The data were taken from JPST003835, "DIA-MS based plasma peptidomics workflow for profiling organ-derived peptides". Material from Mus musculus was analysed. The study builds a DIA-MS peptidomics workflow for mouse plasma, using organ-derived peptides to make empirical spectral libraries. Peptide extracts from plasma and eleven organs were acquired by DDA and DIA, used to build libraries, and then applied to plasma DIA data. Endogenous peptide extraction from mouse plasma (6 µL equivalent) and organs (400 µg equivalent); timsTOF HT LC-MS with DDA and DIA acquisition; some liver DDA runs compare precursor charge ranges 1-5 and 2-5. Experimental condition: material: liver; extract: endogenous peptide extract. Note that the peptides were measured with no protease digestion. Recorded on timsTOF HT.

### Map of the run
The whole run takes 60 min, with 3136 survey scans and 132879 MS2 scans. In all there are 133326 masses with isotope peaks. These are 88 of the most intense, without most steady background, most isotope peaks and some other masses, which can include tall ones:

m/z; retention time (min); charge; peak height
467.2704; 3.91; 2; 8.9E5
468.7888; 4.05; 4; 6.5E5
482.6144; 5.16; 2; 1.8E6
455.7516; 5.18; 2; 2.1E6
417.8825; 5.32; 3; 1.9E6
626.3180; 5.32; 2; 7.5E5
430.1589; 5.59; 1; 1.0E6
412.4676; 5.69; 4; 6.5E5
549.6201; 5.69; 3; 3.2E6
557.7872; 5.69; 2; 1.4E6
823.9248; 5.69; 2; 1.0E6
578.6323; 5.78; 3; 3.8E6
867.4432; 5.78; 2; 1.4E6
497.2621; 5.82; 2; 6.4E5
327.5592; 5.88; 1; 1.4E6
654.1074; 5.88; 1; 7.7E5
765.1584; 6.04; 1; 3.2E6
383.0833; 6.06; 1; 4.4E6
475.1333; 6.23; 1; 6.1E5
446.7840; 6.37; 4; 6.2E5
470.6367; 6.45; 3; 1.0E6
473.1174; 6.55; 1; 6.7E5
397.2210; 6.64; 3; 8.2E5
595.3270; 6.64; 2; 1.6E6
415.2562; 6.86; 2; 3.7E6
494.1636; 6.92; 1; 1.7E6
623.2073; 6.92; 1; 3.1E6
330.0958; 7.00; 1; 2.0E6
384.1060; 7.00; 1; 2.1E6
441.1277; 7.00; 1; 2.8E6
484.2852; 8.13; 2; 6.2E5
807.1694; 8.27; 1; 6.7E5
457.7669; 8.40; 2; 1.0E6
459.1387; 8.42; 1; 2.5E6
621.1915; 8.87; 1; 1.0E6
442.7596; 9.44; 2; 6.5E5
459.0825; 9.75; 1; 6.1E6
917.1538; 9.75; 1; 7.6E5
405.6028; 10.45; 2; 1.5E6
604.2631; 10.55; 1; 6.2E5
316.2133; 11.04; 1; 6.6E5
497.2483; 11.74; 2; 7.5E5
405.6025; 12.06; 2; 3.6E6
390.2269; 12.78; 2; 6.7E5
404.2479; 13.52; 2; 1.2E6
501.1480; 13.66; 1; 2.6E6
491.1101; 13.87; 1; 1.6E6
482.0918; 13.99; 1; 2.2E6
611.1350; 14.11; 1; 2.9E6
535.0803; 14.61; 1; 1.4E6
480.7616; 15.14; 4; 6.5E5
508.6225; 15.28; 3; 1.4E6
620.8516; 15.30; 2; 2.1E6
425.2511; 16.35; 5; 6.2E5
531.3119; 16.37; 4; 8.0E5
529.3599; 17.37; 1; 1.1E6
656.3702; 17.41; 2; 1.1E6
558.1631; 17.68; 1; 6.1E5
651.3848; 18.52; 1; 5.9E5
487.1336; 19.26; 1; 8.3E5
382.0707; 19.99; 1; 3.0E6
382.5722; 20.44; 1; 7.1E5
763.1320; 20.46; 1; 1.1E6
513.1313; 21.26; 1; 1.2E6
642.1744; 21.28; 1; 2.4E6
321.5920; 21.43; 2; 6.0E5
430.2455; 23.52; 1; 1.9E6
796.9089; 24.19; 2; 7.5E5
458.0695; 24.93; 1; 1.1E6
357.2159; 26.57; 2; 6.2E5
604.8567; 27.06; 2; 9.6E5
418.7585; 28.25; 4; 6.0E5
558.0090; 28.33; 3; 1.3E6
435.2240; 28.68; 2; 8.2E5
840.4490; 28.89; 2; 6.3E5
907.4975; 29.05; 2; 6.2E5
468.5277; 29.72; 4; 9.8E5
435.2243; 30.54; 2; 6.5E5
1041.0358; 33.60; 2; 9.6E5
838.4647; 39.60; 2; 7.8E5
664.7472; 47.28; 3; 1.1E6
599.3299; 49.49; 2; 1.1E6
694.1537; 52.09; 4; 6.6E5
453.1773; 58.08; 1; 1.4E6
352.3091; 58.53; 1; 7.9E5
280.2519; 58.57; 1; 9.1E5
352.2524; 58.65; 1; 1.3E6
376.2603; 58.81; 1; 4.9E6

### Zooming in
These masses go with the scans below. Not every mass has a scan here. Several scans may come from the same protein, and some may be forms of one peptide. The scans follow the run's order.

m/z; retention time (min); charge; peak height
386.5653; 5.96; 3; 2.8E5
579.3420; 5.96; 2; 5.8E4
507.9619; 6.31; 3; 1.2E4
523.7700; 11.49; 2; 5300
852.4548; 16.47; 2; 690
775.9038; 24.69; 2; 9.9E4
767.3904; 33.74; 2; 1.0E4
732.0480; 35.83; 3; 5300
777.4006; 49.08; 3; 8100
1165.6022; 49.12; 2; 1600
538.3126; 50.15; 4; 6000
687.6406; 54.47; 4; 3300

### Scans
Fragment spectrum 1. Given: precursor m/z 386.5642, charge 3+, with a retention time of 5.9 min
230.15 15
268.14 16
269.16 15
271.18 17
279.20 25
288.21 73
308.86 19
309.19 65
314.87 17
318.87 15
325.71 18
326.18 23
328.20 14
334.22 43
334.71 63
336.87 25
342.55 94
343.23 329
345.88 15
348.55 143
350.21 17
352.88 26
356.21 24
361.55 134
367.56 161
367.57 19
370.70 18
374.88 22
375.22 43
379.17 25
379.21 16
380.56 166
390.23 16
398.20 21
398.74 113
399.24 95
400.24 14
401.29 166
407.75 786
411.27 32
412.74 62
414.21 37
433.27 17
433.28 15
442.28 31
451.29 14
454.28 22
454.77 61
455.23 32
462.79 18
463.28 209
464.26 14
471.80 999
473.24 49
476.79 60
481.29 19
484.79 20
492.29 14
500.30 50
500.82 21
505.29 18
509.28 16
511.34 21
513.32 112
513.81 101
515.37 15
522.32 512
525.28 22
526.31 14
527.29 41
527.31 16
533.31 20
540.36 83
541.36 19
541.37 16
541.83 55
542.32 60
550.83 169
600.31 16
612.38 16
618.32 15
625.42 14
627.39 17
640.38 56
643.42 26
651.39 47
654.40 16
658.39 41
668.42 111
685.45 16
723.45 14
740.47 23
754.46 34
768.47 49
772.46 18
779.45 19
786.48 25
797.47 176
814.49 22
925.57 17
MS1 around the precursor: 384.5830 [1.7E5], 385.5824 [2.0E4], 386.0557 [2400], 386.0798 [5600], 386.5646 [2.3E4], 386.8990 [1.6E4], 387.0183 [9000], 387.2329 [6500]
Likeliest peptide: GGTKEQRILR
P(correct): 99%
What each peak is: y2-NH3+ (271.18), y4++ (279.20), y2+ (288.21), y7+++ (314.87), b4-H2O+ (326.18), y5-NH3++ (334.71), y5++ (343.23), y8+++ (348.55), y9+++ (367.56), precursor-H2O+++ (380.56), y6-H2O++ (398.74), y6-NH3++ (399.24), y3+ (401.29), y6++ (407.75), internal EQR (414.21), b5-H2O+ (455.23), y7-H2O++ (462.79), y7-NH3++ (463.28), y7++ (471.80), b5+ (473.24), b9++ (492.29), y8-H2O++ (513.32), y8-NH3++ (513.81), y8++ (522.32), internal EQRI (527.29), y4-NH3+ (540.36), y9-H2O++ (541.83), y9-NH3++ (542.32), y9++ (550.83), y5-NH3+ (668.42), y5+ (685.45), y6-NH3+ (797.47), y6+ (814.49), y7-NH3+ (925.57)

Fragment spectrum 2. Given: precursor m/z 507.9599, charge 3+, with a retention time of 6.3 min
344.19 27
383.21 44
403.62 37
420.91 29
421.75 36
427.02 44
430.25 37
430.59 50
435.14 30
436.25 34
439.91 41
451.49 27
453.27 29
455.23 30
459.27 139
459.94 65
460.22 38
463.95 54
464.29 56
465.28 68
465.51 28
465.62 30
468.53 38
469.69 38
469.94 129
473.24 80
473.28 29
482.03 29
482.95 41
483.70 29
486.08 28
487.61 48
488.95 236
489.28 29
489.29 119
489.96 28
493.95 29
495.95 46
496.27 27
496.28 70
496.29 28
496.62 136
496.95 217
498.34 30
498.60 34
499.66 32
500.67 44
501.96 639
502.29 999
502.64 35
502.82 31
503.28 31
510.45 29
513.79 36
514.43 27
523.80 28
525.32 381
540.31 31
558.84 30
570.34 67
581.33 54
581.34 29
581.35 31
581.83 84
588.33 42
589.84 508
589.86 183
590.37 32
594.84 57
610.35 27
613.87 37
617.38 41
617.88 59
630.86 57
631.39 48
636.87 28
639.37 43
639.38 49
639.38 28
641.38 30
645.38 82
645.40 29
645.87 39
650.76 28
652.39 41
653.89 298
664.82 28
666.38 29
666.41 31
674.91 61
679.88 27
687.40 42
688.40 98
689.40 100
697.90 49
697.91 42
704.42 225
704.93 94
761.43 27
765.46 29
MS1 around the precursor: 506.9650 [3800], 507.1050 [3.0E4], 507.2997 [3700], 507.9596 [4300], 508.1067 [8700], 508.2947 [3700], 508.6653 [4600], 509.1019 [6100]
Compared with scan 1, this peptide measures about 364.19 Da heavier. Shared peaks include that scan's b5+. Moved by the same mass, divided by the ion's charge: scan 1's y2+ to 652.39 (y5+ here), y3+ to 765.46 (y6+ here), y5++ to 525.32 (y8++ here), y6++ to 589.84 (y9++ here), y7++ to 653.89 (y10++ here).
Likeliest peptide: GGTKEQRILRHVQ
P(correct): 99%
What each peak is: b4+ (344.19), y3+ (383.21), b5-H2O+ (455.23), y11+++ (469.94), b5+ (473.24), y12+++ (488.95), precursor-H2O+++ (501.96), precursor-NH3+++ (502.29), y8++ (525.32), b10++ (570.34), y9-NH3++ (581.33), y9++ (589.84), y10-NH3++ (645.38), y5+ (652.39), y10++ (653.89), b12-NH3++ (679.88), b12++ (688.40), y11++ (704.42), precursor++ (761.43), y6+ (765.46)

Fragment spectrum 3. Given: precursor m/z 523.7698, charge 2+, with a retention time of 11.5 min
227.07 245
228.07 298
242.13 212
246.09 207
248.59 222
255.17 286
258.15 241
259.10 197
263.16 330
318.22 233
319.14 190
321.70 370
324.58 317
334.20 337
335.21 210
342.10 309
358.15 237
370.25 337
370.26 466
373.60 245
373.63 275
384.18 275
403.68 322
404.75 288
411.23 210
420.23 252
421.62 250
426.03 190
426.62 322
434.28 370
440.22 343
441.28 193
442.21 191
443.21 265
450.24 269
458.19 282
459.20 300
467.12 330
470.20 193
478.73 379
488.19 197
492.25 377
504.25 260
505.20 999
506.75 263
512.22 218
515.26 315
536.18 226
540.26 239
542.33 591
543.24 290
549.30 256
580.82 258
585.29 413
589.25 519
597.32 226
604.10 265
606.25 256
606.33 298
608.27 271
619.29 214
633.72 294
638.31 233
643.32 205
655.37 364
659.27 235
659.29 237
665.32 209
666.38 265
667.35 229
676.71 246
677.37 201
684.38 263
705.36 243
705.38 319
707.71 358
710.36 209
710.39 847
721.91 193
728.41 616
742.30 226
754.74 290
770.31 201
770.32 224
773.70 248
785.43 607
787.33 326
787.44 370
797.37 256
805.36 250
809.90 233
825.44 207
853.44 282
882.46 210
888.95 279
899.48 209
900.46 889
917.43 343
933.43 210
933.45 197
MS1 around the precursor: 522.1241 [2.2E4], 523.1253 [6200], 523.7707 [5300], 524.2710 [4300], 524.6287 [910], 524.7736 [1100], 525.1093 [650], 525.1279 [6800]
Likeliest peptide: LKQATWGNE
P(correct): 99%
What each peak is: b5-NH3++ (263.16), internal WGN (358.15), b3+ (370.25), b4+ (441.28), b8++ (450.24), internal TWGN (459.20), y4-NH3+ (488.19), y4+ (505.20), precursor-NH3++ (515.26), b5+ (542.33), y5+ (606.25), y6-H2O+ (659.27), b6-H2O+ (710.39), b6+ (728.41), b7+ (785.43), y7-H2O+ (787.33), y7+ (805.36), b8-NH3+ (882.46), b8+ (899.48), y8+ (933.45)

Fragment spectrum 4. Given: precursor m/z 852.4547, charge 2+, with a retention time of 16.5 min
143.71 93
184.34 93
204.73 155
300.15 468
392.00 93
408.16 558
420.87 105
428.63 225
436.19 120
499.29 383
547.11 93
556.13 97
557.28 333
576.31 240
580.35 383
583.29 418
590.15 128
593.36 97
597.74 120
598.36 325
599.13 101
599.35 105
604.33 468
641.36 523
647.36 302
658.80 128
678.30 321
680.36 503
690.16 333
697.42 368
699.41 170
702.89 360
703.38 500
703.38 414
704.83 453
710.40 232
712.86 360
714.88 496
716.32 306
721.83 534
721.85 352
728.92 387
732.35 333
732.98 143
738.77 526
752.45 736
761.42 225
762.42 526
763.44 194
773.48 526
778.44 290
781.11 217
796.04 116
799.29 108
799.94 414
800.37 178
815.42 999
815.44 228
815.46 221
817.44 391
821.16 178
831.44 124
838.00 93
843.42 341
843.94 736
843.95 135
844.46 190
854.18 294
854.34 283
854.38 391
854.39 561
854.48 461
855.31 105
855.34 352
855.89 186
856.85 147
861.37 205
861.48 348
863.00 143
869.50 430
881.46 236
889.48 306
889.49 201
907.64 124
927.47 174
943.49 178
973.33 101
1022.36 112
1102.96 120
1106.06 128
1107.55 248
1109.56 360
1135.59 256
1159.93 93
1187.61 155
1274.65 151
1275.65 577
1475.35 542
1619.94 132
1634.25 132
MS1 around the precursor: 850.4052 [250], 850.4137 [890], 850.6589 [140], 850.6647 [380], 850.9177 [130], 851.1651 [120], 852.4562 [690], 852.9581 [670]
Likeliest peptide: GLEKAVYQGPGSSPVKS
P(correct): 99%
What each peak is: b3+ (300.15), b5+ (499.29), b6-H2O+ (580.35), b6+ (598.36), y6+ (604.33), b7+ (761.42), b16++ (799.94), y9+ (815.42), precursor-NH3++ (843.94), a8+ (861.48), b8+ (889.48), y10+ (943.49), b12+ (1187.61), b13+ (1274.65)

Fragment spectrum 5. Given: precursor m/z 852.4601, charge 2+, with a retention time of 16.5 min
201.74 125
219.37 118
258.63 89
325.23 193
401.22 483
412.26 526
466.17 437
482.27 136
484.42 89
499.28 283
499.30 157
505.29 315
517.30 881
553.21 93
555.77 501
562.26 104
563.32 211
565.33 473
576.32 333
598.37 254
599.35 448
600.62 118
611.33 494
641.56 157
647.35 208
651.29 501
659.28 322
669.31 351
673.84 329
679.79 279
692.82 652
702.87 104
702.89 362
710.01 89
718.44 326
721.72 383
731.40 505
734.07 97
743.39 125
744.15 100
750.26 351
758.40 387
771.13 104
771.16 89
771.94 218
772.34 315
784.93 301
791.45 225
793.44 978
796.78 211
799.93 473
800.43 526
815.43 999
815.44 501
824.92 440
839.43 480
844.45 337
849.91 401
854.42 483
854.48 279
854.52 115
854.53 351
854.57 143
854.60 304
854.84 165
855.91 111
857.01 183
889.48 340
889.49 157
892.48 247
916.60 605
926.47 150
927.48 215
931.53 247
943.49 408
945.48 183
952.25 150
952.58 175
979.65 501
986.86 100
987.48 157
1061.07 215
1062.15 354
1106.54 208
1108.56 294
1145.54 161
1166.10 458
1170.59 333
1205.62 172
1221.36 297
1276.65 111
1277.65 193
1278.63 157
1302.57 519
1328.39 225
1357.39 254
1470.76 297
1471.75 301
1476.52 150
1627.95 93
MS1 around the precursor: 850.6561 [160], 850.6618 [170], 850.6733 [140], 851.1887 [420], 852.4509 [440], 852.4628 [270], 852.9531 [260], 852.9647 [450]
Same precursor as scan 4 and at about the same time. Shared peaks include that scan's b5+, b6+, b8+, b16++, y9+ and y10+.
Likeliest peptide: GLEKAVYQGPGSSPVKS
P(correct): 99%
What each peak is: y4-H2O+ (412.26), b5+ (499.28), y5+ (517.30), b6+ (598.37), y14++ (702.89), y8+ (758.40), b16++ (799.93), b16++ 13C (800.43), y9+ (815.43), b8+ (889.48), y10-NH3+ (926.47), y10+ (943.49), y11+ (1106.54), b12-NH3+ (1170.59), y12+ (1205.62), y13+ (1276.65), b15+ (1470.76), b15+ 13C (1471.75)

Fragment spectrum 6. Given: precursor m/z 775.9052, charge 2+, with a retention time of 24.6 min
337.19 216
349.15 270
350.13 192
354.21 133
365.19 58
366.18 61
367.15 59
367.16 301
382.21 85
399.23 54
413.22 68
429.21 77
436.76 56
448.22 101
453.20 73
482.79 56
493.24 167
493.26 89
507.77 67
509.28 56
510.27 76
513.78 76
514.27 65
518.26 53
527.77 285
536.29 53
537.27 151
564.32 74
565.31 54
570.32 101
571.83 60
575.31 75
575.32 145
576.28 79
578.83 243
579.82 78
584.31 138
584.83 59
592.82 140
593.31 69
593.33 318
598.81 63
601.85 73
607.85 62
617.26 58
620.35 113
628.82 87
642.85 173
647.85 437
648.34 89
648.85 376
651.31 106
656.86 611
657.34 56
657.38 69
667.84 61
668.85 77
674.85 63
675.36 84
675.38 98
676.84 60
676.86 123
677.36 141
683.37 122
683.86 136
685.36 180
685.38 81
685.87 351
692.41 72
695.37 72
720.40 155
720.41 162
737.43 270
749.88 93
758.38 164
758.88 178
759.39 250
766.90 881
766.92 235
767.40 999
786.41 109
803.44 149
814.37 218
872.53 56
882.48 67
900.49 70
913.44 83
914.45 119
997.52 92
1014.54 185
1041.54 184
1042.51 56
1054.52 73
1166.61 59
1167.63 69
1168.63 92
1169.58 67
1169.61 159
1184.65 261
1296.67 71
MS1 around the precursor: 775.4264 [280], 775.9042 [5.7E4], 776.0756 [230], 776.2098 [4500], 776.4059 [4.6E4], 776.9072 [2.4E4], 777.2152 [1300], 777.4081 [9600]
Likeliest peptide: QGPVQKVYNGLQGY
P(correct): 99%
What each peak is: y3-H2O+ (349.15), y3-NH3+ (350.13), a4+ (354.21), b4-NH3+ (365.19), y3+ (367.16), b4+ (382.21), internal NGLQ (413.22), internal YNGL (448.22), b5-NH3+ (493.24), b9++ (507.77), b5+ (510.27), b10-NH3++ (527.77), b10++ (536.29), y5+ (537.27), b11-NH3++ (584.31), b11++ (592.82), b6-H2O+ (620.35), b12-H2O++ (647.85), b12-NH3++ (648.34), y6+ (651.31), b12++ (656.86), y12-NH3++ (674.85), b13-NH3++ (676.86), b13-NH3++ 13C (677.36), y12++ (683.37), y12++ 13C (683.86), b13++ (685.36), b7-NH3+ (720.40), b7+ (737.43), precursor-H2O++ (766.90), precursor-NH3++ (767.40), y7+ (814.37), b8-H2O+ (882.48), b8+ (900.49), y8+ (913.44), b9-NH3+ (997.52), b9+ (1014.54), y9+ (1041.54), b10-NH3+ (1054.52), b11-H2O+ (1166.61), b11-NH3+ (1167.63), b11-NH3+ 13C (1168.63), y10+ (1169.58), b11+ (1184.65)

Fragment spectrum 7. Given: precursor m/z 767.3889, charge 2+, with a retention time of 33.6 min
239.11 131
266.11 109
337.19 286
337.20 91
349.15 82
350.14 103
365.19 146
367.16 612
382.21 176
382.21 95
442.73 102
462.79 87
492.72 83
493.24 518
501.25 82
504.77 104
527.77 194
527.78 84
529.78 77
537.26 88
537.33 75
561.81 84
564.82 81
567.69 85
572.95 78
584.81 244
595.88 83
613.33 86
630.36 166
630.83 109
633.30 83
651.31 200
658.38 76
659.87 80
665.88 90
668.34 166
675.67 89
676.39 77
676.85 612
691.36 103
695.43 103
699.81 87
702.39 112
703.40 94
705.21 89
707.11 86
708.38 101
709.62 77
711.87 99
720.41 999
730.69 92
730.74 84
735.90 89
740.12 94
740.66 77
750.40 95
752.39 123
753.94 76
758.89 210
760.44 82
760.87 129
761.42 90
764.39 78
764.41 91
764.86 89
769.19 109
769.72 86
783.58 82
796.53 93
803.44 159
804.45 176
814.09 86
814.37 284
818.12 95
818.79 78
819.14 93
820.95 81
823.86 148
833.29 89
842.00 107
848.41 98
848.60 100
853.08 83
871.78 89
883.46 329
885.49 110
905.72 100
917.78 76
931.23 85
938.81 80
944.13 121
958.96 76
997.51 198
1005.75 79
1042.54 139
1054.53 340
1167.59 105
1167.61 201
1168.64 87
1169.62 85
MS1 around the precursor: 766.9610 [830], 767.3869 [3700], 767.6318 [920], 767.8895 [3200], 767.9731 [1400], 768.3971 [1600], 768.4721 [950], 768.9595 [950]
Compared with scan 6, the neutral mass is about 17.03 Da lighter. The peaks in common include that scan's y3+, y5+, y6+ and y7+. Moved by the same mass, divided by the ion's charge: that scan's b5+ to 493.24, b7+ to 720.41, b8+ to 883.46, b9+ to 997.51, b10++ to 527.77.
Likeliest peptide: [Gln->pyro-Glu]-QGPVQKVYNGLQGY
P(correct): 99%
What each peak is: y2+ (239.11), b3+ (266.11), a4+ (337.19), y3-NH3+ (350.14), b4+ (365.19), y3+ (367.16), internal GPVQ (382.21), b5+ (493.24), b10++ (527.77), y5+ (537.26), y6+ (651.31), b13-NH3++ (668.34), b13++ (676.85), b7-H2O+ (702.39), y13++ (711.87), b7+ (720.41), precursor-NH3++ (758.89), y7+ (814.37), b8+ (883.46), b9+ (997.51), b10+ (1054.53), b11+ (1167.61)

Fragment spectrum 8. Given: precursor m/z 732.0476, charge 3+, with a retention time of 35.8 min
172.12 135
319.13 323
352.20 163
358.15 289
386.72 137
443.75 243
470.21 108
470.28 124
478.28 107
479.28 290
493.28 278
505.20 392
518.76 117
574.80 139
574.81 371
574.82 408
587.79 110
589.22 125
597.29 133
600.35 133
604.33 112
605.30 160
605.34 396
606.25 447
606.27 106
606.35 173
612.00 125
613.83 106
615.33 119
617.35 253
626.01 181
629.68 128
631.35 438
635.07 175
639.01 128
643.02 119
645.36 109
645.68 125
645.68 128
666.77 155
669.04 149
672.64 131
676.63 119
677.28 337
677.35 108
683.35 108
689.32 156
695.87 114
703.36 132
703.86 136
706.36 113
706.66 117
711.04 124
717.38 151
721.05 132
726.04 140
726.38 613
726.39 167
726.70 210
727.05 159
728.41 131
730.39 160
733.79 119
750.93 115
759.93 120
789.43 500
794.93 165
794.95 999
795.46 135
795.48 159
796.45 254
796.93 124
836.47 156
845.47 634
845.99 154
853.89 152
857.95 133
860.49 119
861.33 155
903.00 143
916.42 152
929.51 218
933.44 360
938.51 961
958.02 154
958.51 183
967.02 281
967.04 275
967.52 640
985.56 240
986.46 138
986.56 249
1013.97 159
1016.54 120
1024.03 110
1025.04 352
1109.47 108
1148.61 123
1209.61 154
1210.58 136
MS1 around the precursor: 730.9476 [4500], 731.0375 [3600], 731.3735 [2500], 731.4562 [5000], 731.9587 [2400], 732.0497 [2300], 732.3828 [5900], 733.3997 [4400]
Against scan 3, the neutral mass is about 1147.60 Da heavier. Shared peaks include that scan's y4+, y5+ and y8+. Moved by the same mass, divided by the ion's charge: scan 3's b8++ to 1024.03 (b18++ here).
Likeliest peptide: TSRFLPSPVYLKQATWGNE
P(correct): 99%
What each peak is: y3+ (319.13), internal WGN (358.15), b8++ (443.75), b9++ (493.28), y4+ (505.20), b10++ (574.81), y5-NH3+ (589.22), y10++ (605.30), b5+ (605.34), y5+ (606.25), b11++ (631.35), y6+ (677.28), y12++ (703.36), precursor-H2O+++ (726.04), precursor-NH3+++ (726.38), b13-NH3++ (750.93), b7+ (789.43), b14++ (794.95), b15-H2O++ (836.47), b15++ (845.47), y8-NH3+ (916.42), b16-H2O++ (929.51), y8+ (933.44), b16++ (938.51), b17-H2O++ (958.02), b17-NH3++ (958.51), b17++ (967.02), b17++ 13C (967.52), b9+ (985.56), b9+ 13C (986.56), b18++ (1024.03), b10+ (1148.61), y10+ (1209.61)

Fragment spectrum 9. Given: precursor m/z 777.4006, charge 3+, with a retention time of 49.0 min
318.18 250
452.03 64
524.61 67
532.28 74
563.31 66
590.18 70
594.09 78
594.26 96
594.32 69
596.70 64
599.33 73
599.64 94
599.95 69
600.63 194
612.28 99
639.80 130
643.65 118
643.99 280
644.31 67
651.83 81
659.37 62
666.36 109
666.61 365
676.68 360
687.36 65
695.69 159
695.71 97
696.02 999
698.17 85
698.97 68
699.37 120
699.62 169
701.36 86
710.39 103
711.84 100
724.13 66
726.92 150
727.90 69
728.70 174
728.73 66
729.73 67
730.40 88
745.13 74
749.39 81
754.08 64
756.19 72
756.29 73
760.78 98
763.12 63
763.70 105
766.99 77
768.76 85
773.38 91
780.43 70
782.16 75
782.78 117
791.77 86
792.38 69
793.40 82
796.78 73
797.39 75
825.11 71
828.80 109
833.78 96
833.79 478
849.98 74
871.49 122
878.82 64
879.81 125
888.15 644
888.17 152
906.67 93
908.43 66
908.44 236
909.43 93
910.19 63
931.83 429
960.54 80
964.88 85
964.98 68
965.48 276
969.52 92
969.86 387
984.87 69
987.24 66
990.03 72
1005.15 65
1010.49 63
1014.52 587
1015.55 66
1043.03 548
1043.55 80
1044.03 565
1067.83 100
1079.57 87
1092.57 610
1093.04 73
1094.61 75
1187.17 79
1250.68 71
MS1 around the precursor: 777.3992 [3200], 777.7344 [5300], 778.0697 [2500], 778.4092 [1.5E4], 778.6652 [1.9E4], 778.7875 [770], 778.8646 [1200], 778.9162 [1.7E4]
Likeliest peptide: SRYEEFMVHVPPITELVGVQ
P(correct): 90%
What each peak is: b10++ (639.80), b13++ (793.40), b15++ (908.44), b16++ (964.98), b17++ (1014.52), b18++ (1043.03), y18++ (1044.03), b19++ (1092.57)

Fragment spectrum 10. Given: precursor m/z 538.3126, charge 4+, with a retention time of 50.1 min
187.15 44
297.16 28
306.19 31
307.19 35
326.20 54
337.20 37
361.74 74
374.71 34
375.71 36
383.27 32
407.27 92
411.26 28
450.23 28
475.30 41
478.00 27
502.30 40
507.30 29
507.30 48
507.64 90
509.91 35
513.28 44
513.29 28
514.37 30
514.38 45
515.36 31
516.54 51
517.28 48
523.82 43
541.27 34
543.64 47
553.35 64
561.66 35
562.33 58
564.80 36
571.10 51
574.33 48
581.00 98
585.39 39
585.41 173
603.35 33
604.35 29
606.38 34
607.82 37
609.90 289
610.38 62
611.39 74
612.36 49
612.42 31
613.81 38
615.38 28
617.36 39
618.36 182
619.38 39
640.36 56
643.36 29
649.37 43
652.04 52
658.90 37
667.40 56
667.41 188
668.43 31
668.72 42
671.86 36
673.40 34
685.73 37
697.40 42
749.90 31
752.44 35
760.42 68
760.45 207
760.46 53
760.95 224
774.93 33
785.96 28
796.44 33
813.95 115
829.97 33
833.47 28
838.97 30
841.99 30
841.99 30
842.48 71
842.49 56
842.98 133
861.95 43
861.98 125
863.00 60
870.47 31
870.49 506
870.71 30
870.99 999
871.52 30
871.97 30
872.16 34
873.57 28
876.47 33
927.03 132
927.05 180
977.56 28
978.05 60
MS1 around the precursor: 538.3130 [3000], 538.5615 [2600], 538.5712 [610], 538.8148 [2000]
Likeliest peptide: PVTLGYWDIRGLGHAIRLL
P(correct): 99%
What each peak is: y6++ (361.74), a4+ (383.27), b4+ (411.26), y9++ (475.30), y13+++ (507.30), y4+ (514.37), y10++ (553.35), y14+++ (561.66), y5+ (585.41), y11++ (609.90), y16+++ (618.36), y17+++ (652.04), y12-NH3++ (658.90), y12++ (667.41), y13++ (760.45), y13++ 13C (760.95), y14-NH3++ (833.47), y14++ (841.99), y14++ 13C (842.49), y15-NH3++ (861.98), y15++ (870.49), y15++ 13C (870.99), y16++ (927.03), y17++ (977.56), y17++ 13C (978.05)

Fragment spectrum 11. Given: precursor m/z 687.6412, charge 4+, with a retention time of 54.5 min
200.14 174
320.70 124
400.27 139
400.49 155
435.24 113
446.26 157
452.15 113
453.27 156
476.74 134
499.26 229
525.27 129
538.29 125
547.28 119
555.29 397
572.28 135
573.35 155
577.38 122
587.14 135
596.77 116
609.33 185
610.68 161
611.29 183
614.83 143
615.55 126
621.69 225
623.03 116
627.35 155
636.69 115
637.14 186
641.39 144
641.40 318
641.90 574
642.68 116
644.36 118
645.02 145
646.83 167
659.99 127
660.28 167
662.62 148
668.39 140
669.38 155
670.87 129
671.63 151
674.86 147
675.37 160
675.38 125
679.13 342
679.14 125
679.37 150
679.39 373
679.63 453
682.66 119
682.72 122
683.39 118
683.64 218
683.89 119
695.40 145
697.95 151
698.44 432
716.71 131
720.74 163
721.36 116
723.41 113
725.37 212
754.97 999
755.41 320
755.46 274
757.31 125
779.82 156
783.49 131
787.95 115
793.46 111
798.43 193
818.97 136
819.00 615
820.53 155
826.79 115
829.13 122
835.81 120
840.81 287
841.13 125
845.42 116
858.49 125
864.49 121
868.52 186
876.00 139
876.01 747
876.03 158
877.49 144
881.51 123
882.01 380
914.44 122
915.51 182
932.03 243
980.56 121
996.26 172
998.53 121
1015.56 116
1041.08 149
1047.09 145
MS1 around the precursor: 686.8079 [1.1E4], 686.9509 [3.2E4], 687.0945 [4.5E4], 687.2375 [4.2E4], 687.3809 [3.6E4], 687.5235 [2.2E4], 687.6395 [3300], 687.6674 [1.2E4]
Likeliest peptide: NIRNGLSNQNQNIQQLIELLRRL
P(correct): 99%
What each peak is: a2+ (200.14), y6++ (400.27), b8++ (435.24), b9++ (499.26), b10-H2O++ (547.28), b5+ (555.29), y9++ (577.38), y10++ (641.40), b6+ (668.39), precursor-NH3++++ (683.39), precursor-NH3++++ 13C (683.64), precursor-NH3++++ 13C2 (683.89), y11++ (697.95), b13-NH3++ (725.37), y12++ (754.97), b7+ (755.41), y13++ (819.00), y21+++ (840.81), y14++ (876.01)

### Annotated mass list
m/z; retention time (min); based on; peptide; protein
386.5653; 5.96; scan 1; GGTKEQRILR; Comt
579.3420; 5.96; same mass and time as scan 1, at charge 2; GGTKEQRILR; Comt
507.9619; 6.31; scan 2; GGTKEQRILRHVQ; Comt
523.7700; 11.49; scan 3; LKQATWGNE; Gstm6
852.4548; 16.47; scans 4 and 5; GLEKAVYQGPGSSPVKS; Comt
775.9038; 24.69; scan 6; QGPVQKVYNGLQGY; Dnajb11
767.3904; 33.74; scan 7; [Gln->pyro-Glu]-QGPVQKVYNGLQGY; Dnajb11
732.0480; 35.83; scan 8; TSRFLPSPVYLKQATWGNE; Gstm6
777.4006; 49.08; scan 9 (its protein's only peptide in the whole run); SRYEEFMVHVPPITELVGVQ; Fads6 (rests on one peptide)
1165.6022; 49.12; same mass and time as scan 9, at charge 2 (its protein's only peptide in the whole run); SRYEEFMVHVPPITELVGVQ; Fads6 (rests on one peptide)
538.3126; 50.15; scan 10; PVTLGYWDIRGLGHAIRLL; Gstm6
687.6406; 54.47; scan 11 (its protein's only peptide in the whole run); NIRNGLSNQNQNIQQLIELLRRL; Urgcp (rests on one peptide)

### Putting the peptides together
- Scans 1, 2, 4 and 5: 3 peptides of Catechol O-methyltransferase (Comt, O88587). These scans cover residues 45-57 and 249-265 of its 265 residues.
- Scans 3, 8 and 10: 3 peptides of Glutathione S-transferase Mu 6 (Gstm6, O35660). These scans cover residues 2-20 and 200-218 of its 218 residues.